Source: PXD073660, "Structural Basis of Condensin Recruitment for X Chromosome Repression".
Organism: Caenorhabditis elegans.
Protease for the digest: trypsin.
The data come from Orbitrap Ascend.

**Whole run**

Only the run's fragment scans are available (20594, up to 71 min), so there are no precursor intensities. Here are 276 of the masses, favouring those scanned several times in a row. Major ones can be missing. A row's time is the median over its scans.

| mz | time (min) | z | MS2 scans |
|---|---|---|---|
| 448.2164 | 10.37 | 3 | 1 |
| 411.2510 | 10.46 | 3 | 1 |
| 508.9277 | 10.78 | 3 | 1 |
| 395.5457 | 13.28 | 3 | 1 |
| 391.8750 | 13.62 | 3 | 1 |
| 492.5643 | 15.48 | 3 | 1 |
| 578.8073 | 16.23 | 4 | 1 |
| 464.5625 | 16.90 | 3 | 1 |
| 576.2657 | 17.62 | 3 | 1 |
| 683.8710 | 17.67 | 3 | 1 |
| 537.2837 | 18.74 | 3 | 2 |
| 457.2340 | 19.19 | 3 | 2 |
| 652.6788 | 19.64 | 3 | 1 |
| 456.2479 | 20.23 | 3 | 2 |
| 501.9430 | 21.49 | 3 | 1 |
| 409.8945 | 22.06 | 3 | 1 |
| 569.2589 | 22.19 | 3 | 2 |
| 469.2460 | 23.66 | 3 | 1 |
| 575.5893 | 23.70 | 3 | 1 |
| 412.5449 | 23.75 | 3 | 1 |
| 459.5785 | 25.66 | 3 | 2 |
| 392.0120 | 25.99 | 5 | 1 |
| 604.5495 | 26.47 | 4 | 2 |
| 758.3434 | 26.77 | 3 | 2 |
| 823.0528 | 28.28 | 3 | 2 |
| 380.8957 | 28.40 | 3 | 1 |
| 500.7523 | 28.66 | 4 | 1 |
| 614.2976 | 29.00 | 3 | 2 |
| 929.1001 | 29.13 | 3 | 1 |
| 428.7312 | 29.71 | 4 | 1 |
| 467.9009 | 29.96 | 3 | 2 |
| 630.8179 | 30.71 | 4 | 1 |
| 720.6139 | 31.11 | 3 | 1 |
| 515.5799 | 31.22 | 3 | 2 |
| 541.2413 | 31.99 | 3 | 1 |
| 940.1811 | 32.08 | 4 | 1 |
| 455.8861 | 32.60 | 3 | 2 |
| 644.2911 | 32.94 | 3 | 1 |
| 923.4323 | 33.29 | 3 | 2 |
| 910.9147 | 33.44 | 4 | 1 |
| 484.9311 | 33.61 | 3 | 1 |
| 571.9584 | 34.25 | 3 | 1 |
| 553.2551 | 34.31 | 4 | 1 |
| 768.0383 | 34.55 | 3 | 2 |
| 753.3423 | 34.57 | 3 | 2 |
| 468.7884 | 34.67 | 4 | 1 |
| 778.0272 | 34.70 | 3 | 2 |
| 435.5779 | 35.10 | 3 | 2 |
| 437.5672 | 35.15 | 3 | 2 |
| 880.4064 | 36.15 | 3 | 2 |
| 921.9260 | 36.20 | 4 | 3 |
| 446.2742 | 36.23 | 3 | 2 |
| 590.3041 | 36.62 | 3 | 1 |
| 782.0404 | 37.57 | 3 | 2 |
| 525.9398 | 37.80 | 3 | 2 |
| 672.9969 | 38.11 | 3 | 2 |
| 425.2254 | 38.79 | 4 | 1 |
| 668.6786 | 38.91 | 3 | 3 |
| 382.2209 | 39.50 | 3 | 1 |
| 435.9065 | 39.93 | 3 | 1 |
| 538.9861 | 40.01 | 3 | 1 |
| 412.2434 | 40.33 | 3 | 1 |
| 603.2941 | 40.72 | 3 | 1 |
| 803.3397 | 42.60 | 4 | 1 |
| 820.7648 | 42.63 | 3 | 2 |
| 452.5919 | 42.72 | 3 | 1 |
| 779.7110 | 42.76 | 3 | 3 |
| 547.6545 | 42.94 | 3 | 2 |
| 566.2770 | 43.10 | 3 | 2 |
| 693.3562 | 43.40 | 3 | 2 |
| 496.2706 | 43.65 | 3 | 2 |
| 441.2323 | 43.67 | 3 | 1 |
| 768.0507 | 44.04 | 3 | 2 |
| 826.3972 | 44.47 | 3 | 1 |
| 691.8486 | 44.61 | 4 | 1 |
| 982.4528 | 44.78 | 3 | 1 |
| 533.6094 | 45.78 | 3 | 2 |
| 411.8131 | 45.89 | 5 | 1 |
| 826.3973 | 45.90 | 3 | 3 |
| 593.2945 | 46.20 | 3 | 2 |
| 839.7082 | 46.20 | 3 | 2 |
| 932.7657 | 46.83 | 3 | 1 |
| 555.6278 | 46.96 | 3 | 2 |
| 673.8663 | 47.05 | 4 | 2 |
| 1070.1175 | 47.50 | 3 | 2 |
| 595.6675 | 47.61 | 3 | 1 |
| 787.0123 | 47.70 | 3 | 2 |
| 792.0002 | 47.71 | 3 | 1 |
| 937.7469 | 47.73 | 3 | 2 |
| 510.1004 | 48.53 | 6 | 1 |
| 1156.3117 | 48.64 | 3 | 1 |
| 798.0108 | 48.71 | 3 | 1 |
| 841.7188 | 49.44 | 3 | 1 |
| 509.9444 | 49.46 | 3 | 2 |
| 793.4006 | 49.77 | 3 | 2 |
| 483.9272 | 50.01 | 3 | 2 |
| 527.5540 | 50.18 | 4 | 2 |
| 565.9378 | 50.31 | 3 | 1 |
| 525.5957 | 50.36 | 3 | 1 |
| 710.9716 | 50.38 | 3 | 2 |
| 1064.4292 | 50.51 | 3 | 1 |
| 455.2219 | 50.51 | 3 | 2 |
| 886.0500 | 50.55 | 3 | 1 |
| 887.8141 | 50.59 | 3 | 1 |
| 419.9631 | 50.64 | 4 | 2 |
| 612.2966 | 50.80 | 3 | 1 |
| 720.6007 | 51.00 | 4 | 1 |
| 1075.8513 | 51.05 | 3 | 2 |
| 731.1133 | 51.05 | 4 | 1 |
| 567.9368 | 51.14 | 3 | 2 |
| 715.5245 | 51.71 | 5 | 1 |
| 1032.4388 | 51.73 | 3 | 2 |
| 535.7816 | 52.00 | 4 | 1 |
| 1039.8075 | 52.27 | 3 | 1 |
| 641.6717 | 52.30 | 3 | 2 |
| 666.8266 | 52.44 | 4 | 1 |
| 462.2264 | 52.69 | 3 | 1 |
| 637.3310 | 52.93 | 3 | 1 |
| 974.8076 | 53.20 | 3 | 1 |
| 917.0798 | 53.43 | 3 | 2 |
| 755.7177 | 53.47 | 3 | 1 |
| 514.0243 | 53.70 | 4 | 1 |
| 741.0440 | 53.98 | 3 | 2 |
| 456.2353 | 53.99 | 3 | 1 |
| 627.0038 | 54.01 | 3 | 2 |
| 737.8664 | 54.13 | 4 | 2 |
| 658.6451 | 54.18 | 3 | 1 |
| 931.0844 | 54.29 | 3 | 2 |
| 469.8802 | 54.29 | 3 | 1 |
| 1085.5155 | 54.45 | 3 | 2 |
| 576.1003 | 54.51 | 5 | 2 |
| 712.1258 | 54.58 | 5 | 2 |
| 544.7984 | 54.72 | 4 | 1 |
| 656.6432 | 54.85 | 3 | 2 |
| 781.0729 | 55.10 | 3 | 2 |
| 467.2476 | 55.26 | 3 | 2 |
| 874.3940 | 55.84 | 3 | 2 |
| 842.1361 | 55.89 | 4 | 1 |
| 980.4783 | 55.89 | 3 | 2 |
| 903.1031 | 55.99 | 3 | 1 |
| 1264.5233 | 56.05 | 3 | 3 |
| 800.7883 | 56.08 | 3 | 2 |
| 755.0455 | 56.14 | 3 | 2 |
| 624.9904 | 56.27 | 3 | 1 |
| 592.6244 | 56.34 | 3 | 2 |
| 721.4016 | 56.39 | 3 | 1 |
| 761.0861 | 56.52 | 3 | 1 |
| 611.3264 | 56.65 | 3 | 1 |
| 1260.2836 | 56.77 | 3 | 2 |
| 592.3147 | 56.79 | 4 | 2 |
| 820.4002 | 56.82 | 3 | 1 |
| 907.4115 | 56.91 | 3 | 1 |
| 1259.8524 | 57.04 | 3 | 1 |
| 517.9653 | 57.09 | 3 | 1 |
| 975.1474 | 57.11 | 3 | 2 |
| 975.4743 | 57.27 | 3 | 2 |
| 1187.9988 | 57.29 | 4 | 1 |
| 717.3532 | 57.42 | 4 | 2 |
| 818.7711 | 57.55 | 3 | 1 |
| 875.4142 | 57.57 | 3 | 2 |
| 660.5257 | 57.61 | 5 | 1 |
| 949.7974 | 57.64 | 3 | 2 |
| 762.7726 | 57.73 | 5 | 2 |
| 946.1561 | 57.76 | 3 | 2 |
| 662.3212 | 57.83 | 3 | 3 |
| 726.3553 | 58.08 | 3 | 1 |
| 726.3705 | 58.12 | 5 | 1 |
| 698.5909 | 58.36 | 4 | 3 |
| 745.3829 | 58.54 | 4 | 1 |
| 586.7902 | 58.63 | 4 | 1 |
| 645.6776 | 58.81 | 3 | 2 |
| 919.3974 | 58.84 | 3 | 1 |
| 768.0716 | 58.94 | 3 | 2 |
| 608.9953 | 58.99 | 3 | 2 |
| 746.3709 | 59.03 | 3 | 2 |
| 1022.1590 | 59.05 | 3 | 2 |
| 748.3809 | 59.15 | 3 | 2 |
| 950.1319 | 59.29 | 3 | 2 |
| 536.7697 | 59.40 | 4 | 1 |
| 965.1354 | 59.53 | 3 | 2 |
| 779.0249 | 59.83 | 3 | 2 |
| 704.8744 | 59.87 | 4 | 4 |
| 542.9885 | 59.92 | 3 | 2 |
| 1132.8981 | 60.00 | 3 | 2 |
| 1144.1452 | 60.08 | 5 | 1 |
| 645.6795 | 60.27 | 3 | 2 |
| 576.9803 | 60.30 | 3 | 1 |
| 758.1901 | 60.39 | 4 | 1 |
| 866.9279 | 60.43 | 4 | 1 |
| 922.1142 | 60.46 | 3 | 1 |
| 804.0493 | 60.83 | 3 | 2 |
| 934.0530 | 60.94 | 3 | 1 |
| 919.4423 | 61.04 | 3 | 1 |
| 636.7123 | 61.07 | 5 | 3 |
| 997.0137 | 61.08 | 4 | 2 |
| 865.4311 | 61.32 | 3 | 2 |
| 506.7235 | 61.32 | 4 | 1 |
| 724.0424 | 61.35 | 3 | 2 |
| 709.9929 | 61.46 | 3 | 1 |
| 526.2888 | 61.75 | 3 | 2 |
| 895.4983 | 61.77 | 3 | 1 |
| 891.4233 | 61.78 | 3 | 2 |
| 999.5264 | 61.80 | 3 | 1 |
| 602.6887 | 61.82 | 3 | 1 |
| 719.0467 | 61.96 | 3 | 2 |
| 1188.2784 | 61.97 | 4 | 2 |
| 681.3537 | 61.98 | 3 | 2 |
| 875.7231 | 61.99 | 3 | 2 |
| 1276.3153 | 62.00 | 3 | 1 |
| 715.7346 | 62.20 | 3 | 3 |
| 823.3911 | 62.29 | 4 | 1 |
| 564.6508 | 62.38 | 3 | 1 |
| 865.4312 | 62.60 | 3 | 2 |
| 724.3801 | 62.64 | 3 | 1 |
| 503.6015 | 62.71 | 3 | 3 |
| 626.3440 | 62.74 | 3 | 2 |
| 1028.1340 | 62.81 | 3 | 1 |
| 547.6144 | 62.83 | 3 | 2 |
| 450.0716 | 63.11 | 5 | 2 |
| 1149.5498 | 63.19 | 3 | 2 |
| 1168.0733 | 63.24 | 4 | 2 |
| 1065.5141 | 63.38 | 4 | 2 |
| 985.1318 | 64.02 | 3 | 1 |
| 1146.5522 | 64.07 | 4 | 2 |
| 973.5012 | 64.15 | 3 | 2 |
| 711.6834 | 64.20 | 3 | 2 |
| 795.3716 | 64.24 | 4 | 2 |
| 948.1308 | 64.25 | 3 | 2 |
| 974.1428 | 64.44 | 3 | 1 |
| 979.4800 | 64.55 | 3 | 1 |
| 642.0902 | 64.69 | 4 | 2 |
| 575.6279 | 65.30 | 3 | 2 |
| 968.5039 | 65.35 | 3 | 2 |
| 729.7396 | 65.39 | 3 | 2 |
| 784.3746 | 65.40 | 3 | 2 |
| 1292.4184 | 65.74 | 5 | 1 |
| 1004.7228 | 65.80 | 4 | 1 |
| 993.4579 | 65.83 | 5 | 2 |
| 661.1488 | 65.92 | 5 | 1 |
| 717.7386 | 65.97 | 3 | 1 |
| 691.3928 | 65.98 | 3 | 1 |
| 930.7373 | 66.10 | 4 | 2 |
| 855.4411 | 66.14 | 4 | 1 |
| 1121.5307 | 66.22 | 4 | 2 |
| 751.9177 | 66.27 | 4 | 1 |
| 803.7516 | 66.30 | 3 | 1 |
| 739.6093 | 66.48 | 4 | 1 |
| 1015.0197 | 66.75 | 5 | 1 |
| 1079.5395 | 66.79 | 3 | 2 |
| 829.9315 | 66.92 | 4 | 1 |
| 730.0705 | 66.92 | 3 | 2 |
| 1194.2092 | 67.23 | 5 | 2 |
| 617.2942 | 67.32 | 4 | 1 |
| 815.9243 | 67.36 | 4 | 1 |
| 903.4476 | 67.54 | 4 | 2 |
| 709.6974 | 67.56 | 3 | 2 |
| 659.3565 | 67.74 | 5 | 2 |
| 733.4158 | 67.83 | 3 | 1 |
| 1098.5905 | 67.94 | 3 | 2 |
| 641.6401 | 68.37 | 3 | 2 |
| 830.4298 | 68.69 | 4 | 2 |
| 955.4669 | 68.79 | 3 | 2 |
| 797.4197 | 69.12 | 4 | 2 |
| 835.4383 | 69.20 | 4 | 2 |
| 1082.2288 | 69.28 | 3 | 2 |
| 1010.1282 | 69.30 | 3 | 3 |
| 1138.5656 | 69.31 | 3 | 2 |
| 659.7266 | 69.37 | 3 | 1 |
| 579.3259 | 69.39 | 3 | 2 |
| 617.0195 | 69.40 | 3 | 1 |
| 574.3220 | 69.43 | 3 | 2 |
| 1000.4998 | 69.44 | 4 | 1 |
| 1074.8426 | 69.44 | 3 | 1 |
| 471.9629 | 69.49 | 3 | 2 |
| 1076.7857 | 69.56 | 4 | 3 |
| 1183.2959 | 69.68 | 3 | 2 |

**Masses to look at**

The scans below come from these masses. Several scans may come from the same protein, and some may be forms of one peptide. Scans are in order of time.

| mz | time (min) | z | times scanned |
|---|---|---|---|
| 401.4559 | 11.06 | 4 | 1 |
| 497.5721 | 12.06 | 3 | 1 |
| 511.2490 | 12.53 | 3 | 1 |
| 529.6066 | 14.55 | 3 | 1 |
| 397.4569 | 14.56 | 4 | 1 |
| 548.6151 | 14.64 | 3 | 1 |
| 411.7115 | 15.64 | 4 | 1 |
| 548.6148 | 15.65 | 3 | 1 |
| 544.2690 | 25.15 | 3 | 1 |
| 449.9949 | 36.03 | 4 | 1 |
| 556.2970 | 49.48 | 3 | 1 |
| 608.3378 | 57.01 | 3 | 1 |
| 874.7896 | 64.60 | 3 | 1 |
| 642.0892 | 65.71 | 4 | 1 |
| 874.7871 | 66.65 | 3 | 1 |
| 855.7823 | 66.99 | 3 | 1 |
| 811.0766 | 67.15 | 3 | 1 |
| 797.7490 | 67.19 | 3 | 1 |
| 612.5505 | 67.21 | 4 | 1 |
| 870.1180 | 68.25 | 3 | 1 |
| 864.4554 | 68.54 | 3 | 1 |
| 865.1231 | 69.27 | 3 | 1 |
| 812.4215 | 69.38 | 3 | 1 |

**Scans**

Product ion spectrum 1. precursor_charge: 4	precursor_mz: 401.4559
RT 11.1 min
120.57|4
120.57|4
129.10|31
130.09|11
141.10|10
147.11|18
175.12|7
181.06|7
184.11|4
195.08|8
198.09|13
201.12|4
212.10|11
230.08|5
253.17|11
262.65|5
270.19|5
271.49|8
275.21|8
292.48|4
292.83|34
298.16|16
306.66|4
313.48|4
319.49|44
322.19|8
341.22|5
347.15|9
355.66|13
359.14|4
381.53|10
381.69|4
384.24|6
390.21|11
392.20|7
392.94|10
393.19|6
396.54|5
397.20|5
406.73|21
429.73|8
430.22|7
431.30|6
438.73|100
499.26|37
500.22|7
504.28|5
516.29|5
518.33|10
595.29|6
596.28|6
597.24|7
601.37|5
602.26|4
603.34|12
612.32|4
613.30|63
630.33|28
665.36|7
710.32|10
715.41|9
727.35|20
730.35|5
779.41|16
First choice: IRNDNNPNM(ox)SGVKK
Estimated confidence: 0.99
Next best: n/a
Labelled peaks:
y1-H2O 129.10
y1-NH3 130.09
y1 147.11
b3-NH3^2 184.11
int(NP) 212.10
int(ND) 230.08
b2-NH3 253.17
b2 270.19
y2 275.21
y8^3 292.83
b6-NH3^2 355.66
int(PNM(ox)) 359.14
y7-NH3^2 381.69
b3 384.24
y7^2 390.21
p-NH3^4 397.20
y8-CH4SO^2 406.73
y8-H2O^2 429.73
y8-NH3^2 430.22
y4 431.30
y8^2 438.73
b4 499.26
int(RNDN) 500.22
y5 518.33
b5-H2O 595.29
b5-NH3 596.28
y6-CH4SO 601.37
int(PNM(ox)SGV) 602.26
b5 613.30
y6 665.36
b6-NH3 710.32
y7-CH4SO 715.41
b6 727.35
y7 779.41

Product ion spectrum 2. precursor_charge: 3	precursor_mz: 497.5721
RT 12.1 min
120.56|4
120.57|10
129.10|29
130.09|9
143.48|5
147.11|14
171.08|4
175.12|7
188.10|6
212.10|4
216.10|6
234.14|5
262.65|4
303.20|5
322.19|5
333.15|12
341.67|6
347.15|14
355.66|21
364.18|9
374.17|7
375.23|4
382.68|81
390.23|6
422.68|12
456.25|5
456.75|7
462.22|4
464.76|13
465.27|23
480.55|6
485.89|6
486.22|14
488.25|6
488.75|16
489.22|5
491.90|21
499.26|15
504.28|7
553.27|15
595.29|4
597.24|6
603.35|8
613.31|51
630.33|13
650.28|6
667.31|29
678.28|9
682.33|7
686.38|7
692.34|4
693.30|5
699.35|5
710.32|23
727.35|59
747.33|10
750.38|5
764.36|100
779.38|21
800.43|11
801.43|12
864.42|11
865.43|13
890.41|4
Against scan 1, the neutral mass is about 112.10 Da lighter. The peaks in common include scan 1's b4, b5, b6 and y1. Shifted by that mass, divided by the ion's charge: that scan's y6 to 553.27 (y5 here), y7 to 667.31 (y6 here), y8^2 to 382.68 (y7^2 here).
First choice: IRNDNNPNM(diox)SGVK
Estimated confidence: 0.90
Next best: n/a
Labelled peaks:
y1-H2O 129.10
y1-NH3 130.09
y1 147.11
int(NP) 212.10
y3 303.20
b6-NH3^2 355.66
b6^2 364.18
y7-NH3^2 374.17
y7^2 382.68
y4 390.23
p-NH3^3 491.90
b4 499.26
y5 553.27
b5-H2O 595.29
b5 613.31
y6-NH3 650.28
y6 667.31
a6 699.35
b6-NH3 710.32
b6 727.35
y7-NH3 747.33
y7 764.36

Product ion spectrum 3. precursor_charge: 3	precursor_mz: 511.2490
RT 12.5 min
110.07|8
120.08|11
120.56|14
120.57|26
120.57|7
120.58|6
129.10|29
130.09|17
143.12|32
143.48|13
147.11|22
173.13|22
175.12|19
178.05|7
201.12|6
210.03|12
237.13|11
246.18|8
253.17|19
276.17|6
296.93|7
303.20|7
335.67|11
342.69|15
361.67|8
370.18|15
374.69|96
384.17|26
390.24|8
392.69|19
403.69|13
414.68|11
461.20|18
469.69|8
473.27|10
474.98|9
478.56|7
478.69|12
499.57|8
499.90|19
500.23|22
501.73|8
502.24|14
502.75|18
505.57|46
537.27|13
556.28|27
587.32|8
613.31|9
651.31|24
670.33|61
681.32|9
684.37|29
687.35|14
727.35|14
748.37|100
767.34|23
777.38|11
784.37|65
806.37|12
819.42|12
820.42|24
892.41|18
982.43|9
Against scan 2, the neutral mass is about 41.03 Da heavier. Shared peaks include that scan's y1, y3 and y4.
First choice: (cam)-IRNDNNPNM(ox)SGVK
Estimated confidence: 0.55
Next best: IRND(cam)NNPNM(ox)SGVK, probability 0.25
The peaks do not settle the modification site.
Labelled peaks (first sequence):
y1-H2O 129.10
y1-NH3 130.09
a1 143.12
y1 147.11
y2 246.18
y3 303.20
b5^2 335.67
y7-CH4SO^2 342.69
y7^2 374.69
b6-NH3^2 384.17
y4 390.24
b6^2 392.69
y5-CH4SO 473.27
p-NH3^3 505.57
y5 537.27
b4 556.28
y6-CH4SO 587.32
y6 651.31
b5 670.33
y12^2 681.32
y7-CH4SO 684.37
y7 748.37
b6-NH3 767.34
b6 784.37

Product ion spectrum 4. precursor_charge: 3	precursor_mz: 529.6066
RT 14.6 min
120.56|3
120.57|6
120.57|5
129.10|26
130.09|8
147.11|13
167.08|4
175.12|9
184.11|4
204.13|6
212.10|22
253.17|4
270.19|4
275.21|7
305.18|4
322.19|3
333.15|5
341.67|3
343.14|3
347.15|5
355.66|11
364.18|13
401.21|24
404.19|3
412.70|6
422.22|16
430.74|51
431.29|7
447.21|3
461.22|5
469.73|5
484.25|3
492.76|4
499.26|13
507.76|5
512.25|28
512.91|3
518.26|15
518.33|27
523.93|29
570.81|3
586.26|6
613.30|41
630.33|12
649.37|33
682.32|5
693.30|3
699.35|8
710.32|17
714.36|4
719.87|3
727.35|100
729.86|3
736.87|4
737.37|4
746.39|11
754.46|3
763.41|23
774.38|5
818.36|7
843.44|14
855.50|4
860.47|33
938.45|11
Relative to scan 1, this peptide measures about 16.00 Da lighter. Recurring here: that scan's b2, b4, b5, b6, y1, y2, y4 and y5. Moved by the same mass, divided by the ion's charge: that scan's y6 to 649.37, y7 to 763.41, y8^2 to 430.74.
First choice: IRNDNNPNMSGVKK
Estimated confidence: 0.99
Next best: n/a
Labelled peaks:
y1-H2O 129.10
y1-NH3 130.09
y1 147.11
b3-NH3^2 184.11
int(NP) 212.10
b2-NH3 253.17
b2 270.19
y2 275.21
int(PNM) 343.14
b6-NH3^2 355.66
b6^2 364.18
b7-NH3^2 404.19
b7^2 412.70
y8-NH3^2 422.22
y8^2 430.74
y4 431.29
b8-NH3^2 461.22
b8^2 469.73
b4 499.26
y5 518.33
p-NH3^3 523.93
int(PNMSGV) 586.26
b5 613.30
y6 649.37
a6 699.35
b6-NH3 710.32
b6 727.35
y13^2 737.37
y7-NH3 746.39
y7 763.41
y8-NH3 843.44
y8 860.47
b8 938.45

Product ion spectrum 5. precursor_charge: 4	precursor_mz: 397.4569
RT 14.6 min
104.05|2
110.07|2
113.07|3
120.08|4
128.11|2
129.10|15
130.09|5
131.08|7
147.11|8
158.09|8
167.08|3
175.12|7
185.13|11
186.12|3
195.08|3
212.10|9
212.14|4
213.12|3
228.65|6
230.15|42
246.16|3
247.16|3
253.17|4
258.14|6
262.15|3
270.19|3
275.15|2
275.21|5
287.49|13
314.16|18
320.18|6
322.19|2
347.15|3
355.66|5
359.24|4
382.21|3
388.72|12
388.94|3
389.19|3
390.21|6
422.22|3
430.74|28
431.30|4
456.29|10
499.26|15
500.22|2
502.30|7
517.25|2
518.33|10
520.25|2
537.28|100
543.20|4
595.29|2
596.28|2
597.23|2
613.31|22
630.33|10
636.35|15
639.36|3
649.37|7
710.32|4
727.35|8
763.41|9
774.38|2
Same neutral mass as scan 4, at another charge and at about the same time. Shared peaks include that scan's b6, y1, y2, y4, y5, y6, y7 and y8^2.
First choice: IRNDNNPNMSGVKK
Estimated confidence: 0.99
Next best: n/a
Labelled peaks:
imm(M) 104.05
y1-H2O 129.10
y1-NH3 130.09
y1 147.11
b2-NH3 253.17
b2 270.19
y2 275.21
y8^3 287.49
b6-NH3^2 355.66
y7^2 382.21
y8-NH3^2 422.22
y8^2 430.74
y4 431.30
b4 499.26
int(RNDN) 500.22
y5 518.33
b5-H2O 595.29
b5-NH3 596.28
b5 613.31
y6 649.37
b6-NH3 710.32
b6 727.35
y7 763.41

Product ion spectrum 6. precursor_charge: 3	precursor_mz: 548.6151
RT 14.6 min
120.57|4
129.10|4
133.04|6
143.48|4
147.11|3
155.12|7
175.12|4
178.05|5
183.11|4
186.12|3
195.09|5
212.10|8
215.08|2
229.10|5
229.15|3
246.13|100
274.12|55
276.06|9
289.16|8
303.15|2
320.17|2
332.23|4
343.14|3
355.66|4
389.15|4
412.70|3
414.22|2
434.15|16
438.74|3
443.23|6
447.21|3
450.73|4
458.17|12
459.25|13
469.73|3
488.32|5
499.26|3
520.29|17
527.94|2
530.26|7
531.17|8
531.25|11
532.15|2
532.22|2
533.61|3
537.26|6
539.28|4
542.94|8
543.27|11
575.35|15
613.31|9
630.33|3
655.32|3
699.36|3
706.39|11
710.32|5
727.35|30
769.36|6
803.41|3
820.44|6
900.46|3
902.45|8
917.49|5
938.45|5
Relative to scan 5, this peptide measures about 57.02 Da heavier. Shared peaks include scan 5's b4, b5, b6 and y1. Moved by the same mass: scan 5's y2 to 332.23, y4 to 488.32, y5 to 575.35, y6 to 706.39, y7 to 820.44.
First choice: IRNDNNPNMSGVK(cam)K
Estimated confidence: 0.90
Next best: n/a
Labelled peaks:
y1-H2O 129.10
y1 147.11
y2 332.23
int(PNM) 343.14
b6-NH3^2 355.66
b7^2 412.70
y8-NH3^2 450.73
y8^2 459.25
b8^2 469.73
y4 488.32
b4 499.26
p-NH3^3 542.94
p-NH3^3 13C 543.27
y5 575.35
b5 613.31
a6 699.36
y6 706.39
b6-NH3 710.32
b6 727.35
y7-NH3 803.41
y7 820.44
y8-NH3 900.46
y8 917.49
b8 938.45

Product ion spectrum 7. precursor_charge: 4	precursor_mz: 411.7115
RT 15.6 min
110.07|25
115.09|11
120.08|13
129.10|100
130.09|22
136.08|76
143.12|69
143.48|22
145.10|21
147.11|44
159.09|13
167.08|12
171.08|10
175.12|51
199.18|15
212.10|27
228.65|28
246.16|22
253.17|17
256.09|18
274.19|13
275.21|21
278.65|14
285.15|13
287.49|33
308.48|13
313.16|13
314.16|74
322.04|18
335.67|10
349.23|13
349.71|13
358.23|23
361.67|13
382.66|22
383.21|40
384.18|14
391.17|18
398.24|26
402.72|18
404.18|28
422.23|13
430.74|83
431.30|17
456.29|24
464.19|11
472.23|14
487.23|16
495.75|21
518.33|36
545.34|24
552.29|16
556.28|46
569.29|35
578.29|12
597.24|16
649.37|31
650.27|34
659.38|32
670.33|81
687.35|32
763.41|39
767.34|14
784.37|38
First choice: IRND(cam)NNPNMSGVKK
Estimated confidence: 0.45
Next best: (cam)-IRNDNNPNMSGVKK, probability 0.20
The peaks do not settle the modification site.
Labelled peaks (first sequence):
y1-H2O 129.10
y1-NH3 130.09
y1 147.11
b2-NH3 253.17
y2 275.21
b4^2 278.65
y8^3 287.49
b5^2 335.67
b6-NH3^2 384.18
y8-NH3^2 422.23
y8^2 430.74
y4 431.30
y5 518.33
b4 556.28
y6 649.37
b5 670.33
y7 763.41
b6-NH3 767.34
b6 784.37

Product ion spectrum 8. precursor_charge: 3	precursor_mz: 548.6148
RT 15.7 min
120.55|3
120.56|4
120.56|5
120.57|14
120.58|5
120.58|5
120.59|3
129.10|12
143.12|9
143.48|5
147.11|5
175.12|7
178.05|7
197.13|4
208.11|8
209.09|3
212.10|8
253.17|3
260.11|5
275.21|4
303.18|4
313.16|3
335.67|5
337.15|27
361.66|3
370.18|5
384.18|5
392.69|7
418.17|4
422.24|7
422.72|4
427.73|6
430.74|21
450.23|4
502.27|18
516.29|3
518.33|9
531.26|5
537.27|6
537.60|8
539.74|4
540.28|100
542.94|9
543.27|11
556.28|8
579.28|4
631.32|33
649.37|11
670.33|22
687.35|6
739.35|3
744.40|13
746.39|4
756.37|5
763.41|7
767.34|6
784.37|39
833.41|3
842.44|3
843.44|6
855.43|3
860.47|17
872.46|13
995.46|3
Against scan 5, this peptide measures about 57.02 Da heavier. Recurring here: that scan's y1, y2, y5, y6, y7 and y8^2. Shifted by that mass: that scan's b4 to 556.28, b5 to 670.33, b6 to 784.37.
First choice: IRND(cam)NNPNMSGVKK
Estimated confidence: 0.50
Next best: (cam)-IRNDNNPNMSGVKK, probability 0.15
The peaks do not settle the modification site.
Labelled peaks (first sequence):
y1-H2O 129.10
y1 147.11
b2-NH3 253.17
y2 275.21
b5^2 335.67
b6-NH3^2 384.18
b6^2 392.69
y8^2 430.74
y5 518.33
p-NH3^3 542.94
p-NH3^3 13C 543.27
b4 556.28
y6 649.37
b5 670.33
y7-NH3 746.39
a6 756.37
y7 763.41
b6-NH3 767.34
b6 784.37
y8-NH3 843.44
y8 860.47
b8 995.46

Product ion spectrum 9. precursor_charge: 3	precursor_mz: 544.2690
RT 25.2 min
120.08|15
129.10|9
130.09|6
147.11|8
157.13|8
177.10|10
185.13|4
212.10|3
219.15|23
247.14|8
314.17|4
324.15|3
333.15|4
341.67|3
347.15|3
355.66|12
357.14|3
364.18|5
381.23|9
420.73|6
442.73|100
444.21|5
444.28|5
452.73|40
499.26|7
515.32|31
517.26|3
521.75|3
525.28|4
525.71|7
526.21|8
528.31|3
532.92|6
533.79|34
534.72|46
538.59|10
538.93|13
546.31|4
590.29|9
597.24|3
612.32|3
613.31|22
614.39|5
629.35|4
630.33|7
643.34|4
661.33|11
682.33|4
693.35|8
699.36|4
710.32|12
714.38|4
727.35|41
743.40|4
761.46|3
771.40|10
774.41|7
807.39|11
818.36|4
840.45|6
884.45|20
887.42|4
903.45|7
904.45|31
First choice: IRNDNNPNM(ox)SGVK(fo)K
Estimated confidence: 0.30
Next best: IRNDNNPNM(ox)S(fo)GVKK, probability 0.05
The peaks do not settle the modification site.
Labelled peaks (first sequence):
y1-H2O 129.10
y1-NH3 130.09
y1 147.11
b6-NH3^2 355.66
b6^2 364.18
y8-NH3^2 444.21
y8^2 452.73
b4 499.26
y5-H2O 528.31
p-NH3^3 538.59
p-NH3^3 13C 538.93
b5 613.31
y6 693.35
a6 699.36
b6-NH3 710.32
b6 727.35
y8-NH3 887.42
y8 904.45

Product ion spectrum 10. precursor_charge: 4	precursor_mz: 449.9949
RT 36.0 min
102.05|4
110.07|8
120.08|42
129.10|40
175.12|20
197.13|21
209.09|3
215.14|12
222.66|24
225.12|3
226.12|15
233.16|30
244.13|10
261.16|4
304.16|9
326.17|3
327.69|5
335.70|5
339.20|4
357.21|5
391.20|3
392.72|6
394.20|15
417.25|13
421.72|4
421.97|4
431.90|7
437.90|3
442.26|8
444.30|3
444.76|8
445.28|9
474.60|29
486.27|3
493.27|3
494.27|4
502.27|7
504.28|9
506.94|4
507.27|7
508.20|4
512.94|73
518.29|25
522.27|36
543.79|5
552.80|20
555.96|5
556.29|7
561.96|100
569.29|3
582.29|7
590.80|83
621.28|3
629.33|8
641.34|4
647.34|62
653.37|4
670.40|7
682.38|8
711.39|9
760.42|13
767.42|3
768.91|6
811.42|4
First choice: LFDKIHC(cam)VNPEIRR
Estimated confidence: 0.99
Next best: n/a
Labelled peaks:
imm(E) 102.05
imm(H) 110.07
imm(F) 120.08
y1 175.12
y3^2 222.66
a2 233.16
b4-NH3^2 244.13
b2 261.16
y5^2 335.70
int(DKI) 357.21
int(FDK) 391.20
y6^2 392.72
y9^3 394.20
y13^4 421.72
y13^4 13C 421.97
y10^3 431.90
y7^2 442.26
y3 444.30
y11^3 474.60
b4-H2O 486.27
int(DKIH) 494.27
b4 504.28
b8^2 507.27
y12^3 512.94
y8^2 522.27
y13^3 561.96
y9-NH3^2 582.29
y9^2 590.80
y10^2 647.34
y5-NH3 653.37
y5 670.40
y11^2 711.39
y6-NH3 767.42
y12^2 768.91

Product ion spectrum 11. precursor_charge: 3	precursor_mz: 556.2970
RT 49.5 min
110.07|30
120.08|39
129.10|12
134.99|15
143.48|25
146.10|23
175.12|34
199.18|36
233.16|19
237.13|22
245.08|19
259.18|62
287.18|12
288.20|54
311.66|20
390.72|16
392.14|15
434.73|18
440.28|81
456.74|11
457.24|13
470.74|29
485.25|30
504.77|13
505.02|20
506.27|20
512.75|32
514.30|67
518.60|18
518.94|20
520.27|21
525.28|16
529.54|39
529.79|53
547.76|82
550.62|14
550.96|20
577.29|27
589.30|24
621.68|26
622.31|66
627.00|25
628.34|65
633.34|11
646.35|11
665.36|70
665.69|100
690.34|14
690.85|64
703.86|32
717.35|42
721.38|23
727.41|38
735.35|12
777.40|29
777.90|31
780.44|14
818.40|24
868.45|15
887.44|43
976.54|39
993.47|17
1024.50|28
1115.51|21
First choice: (+26)-LFDKIHC(cam)VNPEIR
Estimated confidence: 0.45
Next best: n/a
Labelled peaks:
imm(H) 110.07
imm(F) 120.08
y1 175.12
a2 259.18
b2 287.18
y2 288.20
b6^2 390.72
b7^2 470.74
y8^2 512.75
y4 514.30
b8^2 520.27
p-NH3^3 550.62
p-NH3^3 13C 550.96
b9^2 577.29
y5 628.34
y10^2 633.34
b11^2 690.34
y11^2 690.85
y6 727.41
b6 780.44
y7 887.44
y8 1024.50

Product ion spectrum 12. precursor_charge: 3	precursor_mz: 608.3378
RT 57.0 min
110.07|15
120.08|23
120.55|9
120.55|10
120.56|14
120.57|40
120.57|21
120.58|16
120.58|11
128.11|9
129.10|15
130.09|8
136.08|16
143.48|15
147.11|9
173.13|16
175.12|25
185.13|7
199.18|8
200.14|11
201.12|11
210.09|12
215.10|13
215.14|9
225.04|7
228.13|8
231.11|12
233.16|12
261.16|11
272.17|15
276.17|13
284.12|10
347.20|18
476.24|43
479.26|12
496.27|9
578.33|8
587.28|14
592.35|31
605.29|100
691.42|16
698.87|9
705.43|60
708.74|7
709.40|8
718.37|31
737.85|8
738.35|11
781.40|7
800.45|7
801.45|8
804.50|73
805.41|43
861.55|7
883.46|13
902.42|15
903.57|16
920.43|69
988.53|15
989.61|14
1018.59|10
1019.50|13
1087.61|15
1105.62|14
First choice: LIHDILVVDSLEEATR
Estimated confidence: 0.99
Next best: n/a
Labelled peaks:
imm(H) 110.07
int(SL-CO) 173.13
y1 175.12
a2 199.18
int(SL) 201.12
int(VD) 215.10
y2 276.17
y3 347.20
y4 476.24
b4 479.26
y5-H2O 587.28
b5 592.35
y5 605.29
b6 705.43
y6 718.37
b7 804.50
y7 805.41
y8-H2O 902.42
b8 903.57
y8 920.43
b9 1018.59
y9 1019.50
b10-H2O 1087.61
b10 1105.62

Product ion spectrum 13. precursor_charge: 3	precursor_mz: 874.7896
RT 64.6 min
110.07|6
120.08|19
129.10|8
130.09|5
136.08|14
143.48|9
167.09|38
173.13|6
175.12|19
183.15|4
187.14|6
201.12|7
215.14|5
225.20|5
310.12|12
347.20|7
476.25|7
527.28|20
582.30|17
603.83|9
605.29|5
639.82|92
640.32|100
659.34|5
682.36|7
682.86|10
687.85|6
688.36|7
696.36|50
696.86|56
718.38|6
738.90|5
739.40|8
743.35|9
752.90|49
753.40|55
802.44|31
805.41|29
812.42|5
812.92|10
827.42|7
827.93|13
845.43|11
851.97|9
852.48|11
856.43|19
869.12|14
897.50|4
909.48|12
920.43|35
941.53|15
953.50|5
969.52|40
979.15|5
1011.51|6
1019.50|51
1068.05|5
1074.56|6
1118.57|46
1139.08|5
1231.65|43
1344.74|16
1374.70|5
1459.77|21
Relative to scan 12, the neutral mass is about 799.36 Da heavier. The peaks in common include scan 12's y1, y3, y4, y5, y6, y7, y8 and y9.
First choice: REFYFLIH(cam)DILVVDSLEEATR
Estimated confidence: 0.90
Next best: n/a
Labelled peaks:
imm(H) 110.07
imm(F) 120.08
imm(Y) 136.08
int(SL-CO) 173.13
y1 175.12
int(SL) 201.12
int(H(cam)D) 310.12
y3 347.20
y4 476.25
b8^2 582.30
y5 605.29
b9^2 639.82
b9^2 13C 640.32
b10-NH3^2 687.85
b10-NH3^2 13C 688.36
b10^2 696.36
b10^2 13C 696.86
y6 718.38
b5 743.35
b11^2 752.90
b11^2 13C 753.40
b12^2 802.44
y7 805.41
y14^2 827.42
b13^2 851.97
b13^2 13C 852.48
b6 856.43
p-NH3^3 869.12
b14^2 909.48
y8 920.43
a7 941.53
b7 969.52
y9 1019.50
y10 1118.57
y11 1231.65
y12 1344.74
y13 1459.77

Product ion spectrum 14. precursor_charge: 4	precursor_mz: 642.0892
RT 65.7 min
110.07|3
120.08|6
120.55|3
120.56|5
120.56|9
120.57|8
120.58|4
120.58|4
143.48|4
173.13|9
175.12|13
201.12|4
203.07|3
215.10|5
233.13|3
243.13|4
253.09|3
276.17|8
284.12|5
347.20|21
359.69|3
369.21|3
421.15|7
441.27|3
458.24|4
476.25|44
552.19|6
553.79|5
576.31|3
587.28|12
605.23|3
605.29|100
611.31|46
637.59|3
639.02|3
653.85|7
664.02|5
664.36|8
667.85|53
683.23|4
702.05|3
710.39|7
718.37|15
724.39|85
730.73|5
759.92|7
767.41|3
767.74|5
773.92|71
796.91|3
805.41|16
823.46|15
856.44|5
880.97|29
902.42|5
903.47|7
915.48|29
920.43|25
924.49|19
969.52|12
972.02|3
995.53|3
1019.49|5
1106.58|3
Compared with scan 13, the neutral mass is about 57.02 Da lighter. Recurring here: scan 13's y1, y3, y4, y5, y6, y7, y8 and y9. Shifted by that mass, divided by the ion's charge: that scan's b8^2 to 553.79, b9^2 to 611.31, b10^2 to 667.85, b11^2 to 724.39, b12^2 to 773.92.
First choice: REFYFLIHDILVVDSLEEATR
Estimated confidence: 0.99
Next best: n/a
Labelled peaks:
imm(H) 110.07
imm(F) 120.08
int(SL-CO) 173.13
y1 175.12
int(SL) 201.12
int(DS) 203.07
int(VD) 215.10
int(LE) 243.13
int(HD) 253.09
y2 276.17
y3 347.20
y6^2 359.69
int(DILV) 441.27
y4-H2O 458.24
y4 476.25
b8^2 553.79
y5-H2O 587.28
y5 605.29
b9^2 611.31
p-H2O^4 637.59
y12-NH3^2 664.36
b10^2 667.85
y6 718.37
b11^2 724.39
b12^2 773.92
y7 805.41
b13^2 823.46
b6 856.44
b14^2 880.97
y8-H2O 902.42
b15-H2O^2 915.48
y8 920.43
b15^2 924.49
b7 969.52
b16-H2O^2 972.02
y9 1019.49
b8 1106.58

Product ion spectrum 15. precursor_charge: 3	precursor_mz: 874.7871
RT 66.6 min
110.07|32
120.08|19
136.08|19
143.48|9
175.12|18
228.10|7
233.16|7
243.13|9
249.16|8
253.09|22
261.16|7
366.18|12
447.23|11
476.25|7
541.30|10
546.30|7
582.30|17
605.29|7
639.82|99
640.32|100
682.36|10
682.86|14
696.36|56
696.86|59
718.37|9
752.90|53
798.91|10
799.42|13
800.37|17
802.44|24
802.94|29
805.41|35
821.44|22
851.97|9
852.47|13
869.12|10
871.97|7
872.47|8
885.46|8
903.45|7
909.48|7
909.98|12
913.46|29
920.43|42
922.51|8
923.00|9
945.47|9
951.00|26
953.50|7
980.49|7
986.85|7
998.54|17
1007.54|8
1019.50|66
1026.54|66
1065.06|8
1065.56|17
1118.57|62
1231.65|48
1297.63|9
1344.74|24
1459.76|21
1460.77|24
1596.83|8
First choice: RE(cam)FYFLIHDILVVDSLEEATR
Estimated confidence: 0.45
Next best: (cam)-REFYFLIHDILVVDSLEEATR, probability 0.10
The peaks do not settle the modification site.
Labelled peaks (first sequence):
imm(H) 110.07
imm(F) 120.08
imm(Y) 136.08
y1 175.12
int(FL-CO) 233.16
int(LE) 243.13
int(HD) 253.09
int(FL) 261.16
int(IHD) 366.18
y4 476.25
b8^2 582.30
y5 605.29
b9^2 639.82
b9^2 13C 640.32
b10^2 696.36
b10^2 13C 696.86
y6 718.37
b11^2 752.90
y14^2 798.91
y14^2 13C 799.42
b5 800.37
b12^2 802.44
b12^2 13C 802.94
y7 805.41
b13^2 851.97
b13^2 13C 852.47
p-NH3^3 869.12
a6 885.46
b14^2 909.48
b14^2 13C 909.98
b6 913.46
y8 920.43
a7 998.54
y9 1019.50
b7 1026.54
b17-H2O^2 1065.06
b17-H2O^2 13C 1065.56
y10 1118.57
y11 1231.65
y12 1344.74
y13 1459.76
y13 13C 1460.77
y14 1596.83

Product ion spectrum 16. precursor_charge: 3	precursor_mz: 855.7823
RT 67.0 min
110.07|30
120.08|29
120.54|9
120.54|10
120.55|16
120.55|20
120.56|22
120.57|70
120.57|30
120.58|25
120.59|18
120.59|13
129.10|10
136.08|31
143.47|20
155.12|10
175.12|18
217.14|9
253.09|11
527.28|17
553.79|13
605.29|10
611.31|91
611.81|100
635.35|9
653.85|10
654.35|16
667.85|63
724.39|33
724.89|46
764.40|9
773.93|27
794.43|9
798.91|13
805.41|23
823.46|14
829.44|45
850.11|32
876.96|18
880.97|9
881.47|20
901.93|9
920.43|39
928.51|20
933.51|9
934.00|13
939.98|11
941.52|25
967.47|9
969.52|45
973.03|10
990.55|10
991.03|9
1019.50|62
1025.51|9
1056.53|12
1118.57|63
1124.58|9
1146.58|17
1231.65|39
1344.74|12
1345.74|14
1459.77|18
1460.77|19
Same neutral mass as scan 14, in a different charge state. The peaks in common include that scan's b12^2, b13^2, b14^2, y1, y5, y7, y8 and y9.
First choice: REFYFLIHDILVVDSLEEATR
Estimated confidence: 0.99
Next best: n/a
Labelled peaks:
imm(H) 110.07
imm(F) 120.08
imm(Y) 136.08
y1 175.12
int(HD) 253.09
b8^2 553.79
y5 605.29
b9^2 611.31
b9^2 13C 611.81
b10^2 667.85
b11^2 724.39
b11^2 13C 724.89
b12^2 773.93
y14^2 798.91
y7 805.41
b13^2 823.46
p-NH3^3 850.11
b14^2 880.97
y8 920.43
a7 941.52
b7 969.52
y9 1019.50
y10 1118.57
y11 1231.65
y12 1344.74
y12 13C 1345.74
y13 1459.77
y13 13C 1460.77

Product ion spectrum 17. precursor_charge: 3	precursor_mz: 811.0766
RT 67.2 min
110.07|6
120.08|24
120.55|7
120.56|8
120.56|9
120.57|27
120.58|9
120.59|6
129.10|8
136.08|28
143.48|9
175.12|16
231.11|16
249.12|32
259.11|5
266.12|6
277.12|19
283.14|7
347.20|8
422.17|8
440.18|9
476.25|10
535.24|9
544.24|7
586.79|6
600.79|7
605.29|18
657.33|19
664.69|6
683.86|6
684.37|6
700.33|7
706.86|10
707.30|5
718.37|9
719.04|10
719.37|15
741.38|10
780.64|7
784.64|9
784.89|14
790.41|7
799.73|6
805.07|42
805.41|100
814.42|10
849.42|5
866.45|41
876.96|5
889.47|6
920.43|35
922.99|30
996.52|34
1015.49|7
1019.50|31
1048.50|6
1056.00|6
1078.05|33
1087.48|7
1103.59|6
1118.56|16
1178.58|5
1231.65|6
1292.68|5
Relative to scan 16, the neutral mass is about 134.12 Da lighter. The peaks in common include scan 16's y1, y5, y7, y8, y9, y10 and y11. Moved by the same mass, divided by the ion's charge: scan 16's b9^2 to 544.24 (b8^2 here), b10^2 to 600.79 (b9^2 here), b11^2 to 657.33 (b10^2 here), b12^2 to 706.86 (b11^2 here).
First choice: EFYFLIHDILVVDSLEEATR, carrying a sodium ion in place of a proton (+21.982 Da) at an undetermined site
Estimated confidence: 0.90
Next best: n/a
Labelled peaks:
imm(H) 110.07
imm(F) 120.08
imm(Y) 136.08
y1 175.12
a2 249.12
b2-H2O 259.11
b2 277.12
y3 347.20
b3-H2O 422.17
b3 440.18
y4 476.25
b8-H2O^2 535.24
b8^2 544.24
b9^2 600.79
y5 605.29
b10^2 657.33
y17^3 664.69
b5 700.33
b11^2 706.86
y6 718.37
y18^3 719.04
y18^3 13C 719.37
y13^2 741.38
p-H2O^3 805.07
y7 805.41
y15^2 866.45
y8 920.43
y16^2 922.99
y17^2 996.52
y9 1019.50
y18^2 1078.05
b8 1087.48
y10 1118.56
y11 1231.65

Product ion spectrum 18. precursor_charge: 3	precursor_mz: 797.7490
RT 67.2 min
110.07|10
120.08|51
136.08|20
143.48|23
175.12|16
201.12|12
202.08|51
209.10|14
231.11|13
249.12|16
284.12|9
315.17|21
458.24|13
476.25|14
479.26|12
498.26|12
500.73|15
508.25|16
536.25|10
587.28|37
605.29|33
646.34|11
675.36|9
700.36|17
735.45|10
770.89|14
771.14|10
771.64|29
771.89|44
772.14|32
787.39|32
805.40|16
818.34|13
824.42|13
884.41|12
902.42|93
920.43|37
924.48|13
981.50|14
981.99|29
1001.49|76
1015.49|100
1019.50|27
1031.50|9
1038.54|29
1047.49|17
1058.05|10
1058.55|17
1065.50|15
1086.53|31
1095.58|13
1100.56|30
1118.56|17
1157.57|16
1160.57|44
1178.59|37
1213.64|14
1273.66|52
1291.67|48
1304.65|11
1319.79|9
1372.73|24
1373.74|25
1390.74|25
First choice: none found

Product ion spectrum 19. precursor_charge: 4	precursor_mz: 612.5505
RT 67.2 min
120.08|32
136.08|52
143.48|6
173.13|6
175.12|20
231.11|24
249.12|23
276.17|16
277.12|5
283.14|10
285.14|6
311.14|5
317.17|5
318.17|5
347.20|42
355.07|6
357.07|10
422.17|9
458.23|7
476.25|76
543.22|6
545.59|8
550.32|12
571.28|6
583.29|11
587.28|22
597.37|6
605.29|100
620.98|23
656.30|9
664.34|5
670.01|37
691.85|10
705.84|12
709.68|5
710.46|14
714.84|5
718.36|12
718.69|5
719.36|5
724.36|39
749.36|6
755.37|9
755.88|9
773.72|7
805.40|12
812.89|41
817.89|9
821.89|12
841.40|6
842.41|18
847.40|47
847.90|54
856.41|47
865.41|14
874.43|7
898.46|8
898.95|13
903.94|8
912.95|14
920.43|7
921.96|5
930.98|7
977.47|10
Compared with scan 17, this peptide measures about 15.96 Da heavier. Shared peaks include that scan's b2, y1, y3, y4, y5, y7 and y8. Shifted by that mass, divided by the ion's charge: scan 17's b11^2 to 714.84, y13^2 to 749.36, y15^2 to 874.43, y16^2 to 930.98, y17^3 to 670.01.
First choice: EFYFLIHDILVVDSLEEATR, carrying a calcium ion in place of two protons (+37.947 Da) at an undetermined site
Estimated confidence: 0.90
Next best: n/a
Labelled peaks:
imm(F) 120.08
imm(Y) 136.08
y1 175.12
a2 249.12
y2 276.17
b2 277.12
int(FY-CO) 283.14
int(FY) 311.14
y3 347.20
b3-H2O 422.17
y4-H2O 458.23
y4 476.25
b8-H2O^2 543.22
y14^3 545.59
y15^3 583.29
y5-H2O 587.28
y5 605.29
y16^3 620.98
b10-H2O^2 656.30
y17^3 670.01
b11-H2O^2 705.84
b11^2 714.84
y18^3 724.36
y13^2 749.36
b12-H2O^2 755.37
b12-H2O^2 13C 755.88
y7 805.40
b13-H2O^2 812.89
y14^2 817.89
b13^2 821.89
b14-H2O^2 856.41
b14^2 865.41
y15^2 874.43
b15-H2O^2 912.95
y8 920.43
b15^2 921.96
y16^2 930.98
b16-H2O^2 977.47

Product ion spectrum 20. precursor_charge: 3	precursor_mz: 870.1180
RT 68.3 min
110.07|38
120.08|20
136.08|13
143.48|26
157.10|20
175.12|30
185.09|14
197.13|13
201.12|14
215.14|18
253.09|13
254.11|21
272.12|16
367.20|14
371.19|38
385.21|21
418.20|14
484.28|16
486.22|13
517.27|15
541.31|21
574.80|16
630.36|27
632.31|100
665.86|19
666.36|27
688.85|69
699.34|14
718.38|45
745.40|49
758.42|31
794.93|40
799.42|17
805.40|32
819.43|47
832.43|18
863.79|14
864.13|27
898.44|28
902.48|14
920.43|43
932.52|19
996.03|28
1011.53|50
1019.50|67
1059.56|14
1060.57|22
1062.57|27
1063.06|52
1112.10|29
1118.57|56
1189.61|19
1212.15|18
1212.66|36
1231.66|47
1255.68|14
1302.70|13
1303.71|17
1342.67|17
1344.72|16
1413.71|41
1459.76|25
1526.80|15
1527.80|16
First choice: unidentified

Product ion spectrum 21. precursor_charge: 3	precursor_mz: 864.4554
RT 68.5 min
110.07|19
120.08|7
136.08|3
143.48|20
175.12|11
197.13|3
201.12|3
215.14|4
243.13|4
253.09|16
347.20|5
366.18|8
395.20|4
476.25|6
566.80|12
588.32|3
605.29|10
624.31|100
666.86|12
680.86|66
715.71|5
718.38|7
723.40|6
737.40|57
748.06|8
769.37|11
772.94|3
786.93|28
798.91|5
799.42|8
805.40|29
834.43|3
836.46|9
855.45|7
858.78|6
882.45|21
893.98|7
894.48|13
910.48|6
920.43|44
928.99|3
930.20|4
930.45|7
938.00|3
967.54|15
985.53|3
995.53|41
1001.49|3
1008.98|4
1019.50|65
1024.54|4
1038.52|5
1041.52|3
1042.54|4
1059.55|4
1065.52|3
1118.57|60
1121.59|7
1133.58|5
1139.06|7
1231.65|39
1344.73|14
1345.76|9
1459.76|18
First choice: none found

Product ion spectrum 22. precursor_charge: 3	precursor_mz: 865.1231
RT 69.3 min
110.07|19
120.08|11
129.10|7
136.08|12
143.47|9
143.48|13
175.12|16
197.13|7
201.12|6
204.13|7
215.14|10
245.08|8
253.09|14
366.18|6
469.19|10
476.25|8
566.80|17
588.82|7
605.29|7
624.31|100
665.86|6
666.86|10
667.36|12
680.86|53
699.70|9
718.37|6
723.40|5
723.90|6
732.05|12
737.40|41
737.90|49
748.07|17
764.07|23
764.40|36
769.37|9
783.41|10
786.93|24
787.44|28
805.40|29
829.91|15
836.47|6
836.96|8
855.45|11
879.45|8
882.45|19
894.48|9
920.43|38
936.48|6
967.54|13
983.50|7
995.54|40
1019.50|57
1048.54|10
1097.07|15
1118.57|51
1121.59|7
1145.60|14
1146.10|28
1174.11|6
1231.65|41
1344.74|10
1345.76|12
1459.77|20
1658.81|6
Compared with scan 14, this peptide measures about 28.02 Da heavier. Recurring here: scan 14's y1, y4, y5, y6, y7, y8 and y9.
First choice: (me2)-REFYFLIHDILVVDSLEEATR
Estimated confidence: 0.85
Next best: n/a
Labelled peaks:
imm(H) 110.07
imm(F) 120.08
imm(Y) 136.08
y1 175.12
int(IHD) 366.18
y4 476.25
y5 605.29
b4 624.31
y6 718.37
y7 805.40
y15^2 855.45
y8 920.43
y9 1019.50
y10 1118.57
y11 1231.65
y12 1344.74
y13 1459.77

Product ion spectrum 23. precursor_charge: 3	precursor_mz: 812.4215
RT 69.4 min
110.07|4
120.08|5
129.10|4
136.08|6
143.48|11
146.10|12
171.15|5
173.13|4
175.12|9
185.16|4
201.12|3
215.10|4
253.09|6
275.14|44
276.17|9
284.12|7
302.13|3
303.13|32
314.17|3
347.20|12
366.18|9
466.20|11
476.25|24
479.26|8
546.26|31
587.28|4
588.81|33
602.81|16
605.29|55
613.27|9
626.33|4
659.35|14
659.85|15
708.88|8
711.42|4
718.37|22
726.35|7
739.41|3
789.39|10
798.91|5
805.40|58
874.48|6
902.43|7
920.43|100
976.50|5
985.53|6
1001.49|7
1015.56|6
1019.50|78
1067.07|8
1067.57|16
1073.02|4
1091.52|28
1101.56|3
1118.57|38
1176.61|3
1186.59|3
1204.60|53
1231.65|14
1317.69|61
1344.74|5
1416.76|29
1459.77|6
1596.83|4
Relative to scan 17, this peptide measures about 4.03 Da heavier. Shared peaks include that scan's y4, y5, y6, y7, y8, y9, y10 and y11. Moved by the same mass, divided by the ion's charge: scan 17's b8 to 1091.52, b8^2 to 546.26, b9^2 to 602.81, b10^2 to 659.35, b11^2 to 708.88.
First choice: (+26)-EFYFLIHDILVVDSLEEATR
Estimated confidence: 0.85
Next best: n/a
Labelled peaks:
imm(H) 110.07
imm(F) 120.08
imm(Y) 136.08
int(SL-CO) 173.13
y1 175.12
int(SL) 201.12
int(VD) 215.10
int(HD) 253.09
a2 275.14
y2 276.17
int(VDS-H2O) 284.12
int(VDS) 302.13
b2 303.13
int(VVD) 314.17
y3 347.20
int(IHD) 366.18
b3 466.20
y4 476.25
int(LIHD) 479.26
b8^2 546.26
y5-H2O 587.28
b9^2 602.81
y5 605.29
b4 613.27
b10^2 659.35
b10^2 13C 659.85
b11^2 708.88
y6 718.37
b5 726.35
y14^2 798.91
y7 805.40
y8 920.43
b7 976.50
y17^2 985.53
y9-H2O 1001.49
y9 1019.50
y18^2 1067.07
y18^2 13C 1067.57
b8 1091.52
y10 1118.57
a9 1176.61
b9-H2O 1186.59
b9 1204.60
y11 1231.65
b10 1317.69
y12 1344.74
b11 1416.76
y13 1459.77
y14 1596.83

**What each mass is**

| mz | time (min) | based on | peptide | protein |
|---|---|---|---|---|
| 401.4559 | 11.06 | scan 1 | IRNDNNPNM(ox)SGVKK | dpy-27 |
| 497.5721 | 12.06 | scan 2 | IRNDNNPNM(diox)SGVK | dpy-27 |
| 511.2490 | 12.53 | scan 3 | (cam)-IRNDNNPNM(ox)SGVK (site uncertain) | dpy-27 |
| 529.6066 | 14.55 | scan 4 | IRNDNNPNMSGVKK | dpy-27 |
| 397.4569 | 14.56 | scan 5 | IRNDNNPNMSGVKK | dpy-27 |
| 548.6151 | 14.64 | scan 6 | IRNDNNPNMSGVK(cam)K | dpy-27 |
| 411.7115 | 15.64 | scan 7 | IRND(cam)NNPNMSGVKK (only a guess) | dpy-27, if the peptide is right |
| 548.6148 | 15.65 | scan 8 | IRND(cam)NNPNMSGVKK (uncertain) | dpy-27, if the peptide is right |
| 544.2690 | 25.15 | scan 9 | IRNDNNPNM(ox)SGVK(fo)K (only a guess) | dpy-27, if the peptide is right |
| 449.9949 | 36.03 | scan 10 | LFDKIHC(cam)VNPEIRR | dpy-27 |
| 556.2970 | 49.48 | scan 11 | (+26)-LFDKIHC(cam)VNPEIR (only a guess) | dpy-27, if the peptide is right |
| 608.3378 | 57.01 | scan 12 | LIHDILVVDSLEEATR | dpy-27 |
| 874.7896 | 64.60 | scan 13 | REFYFLIH(cam)DILVVDSLEEATR | dpy-27 |
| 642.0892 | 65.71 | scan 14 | REFYFLIHDILVVDSLEEATR | dpy-27 |
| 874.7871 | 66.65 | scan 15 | RE(cam)FYFLIHDILVVDSLEEATR (only a guess) | dpy-27, if the peptide is right |
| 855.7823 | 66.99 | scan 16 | REFYFLIHDILVVDSLEEATR | dpy-27 |
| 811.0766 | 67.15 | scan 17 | EFYFLIHDILVVDSLEEATR and a sodium ion in place of a proton (+21.982 Da), position not fixed by the fragments | dpy-27 |
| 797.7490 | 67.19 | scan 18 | not assigned | - |
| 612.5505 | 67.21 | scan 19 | EFYFLIHDILVVDSLEEATR plus a calcium ion in place of two protons (+37.947 Da), site not determined | dpy-27 |
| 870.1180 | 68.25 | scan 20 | not assigned | - |
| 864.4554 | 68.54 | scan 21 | not assigned | - |
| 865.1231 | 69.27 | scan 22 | (me2)-REFYFLIHDILVVDSLEEATR | dpy-27 |
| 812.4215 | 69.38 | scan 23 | (+26)-EFYFLIHDILVVDSLEEATR | dpy-27 |

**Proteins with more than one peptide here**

- Scans 1, 2, 3, 4, 5, 6, 10, 12, 13, 14, 16, 17, 19, 22 and 23: 6 peptides of Chromosome condensation protein dpy-27 (dpy-27, P48996). These scans cover residues 702-735 and 771-784 of its 1469 residues. Scans 7, 8, 9, 11 and 15 may belong here too.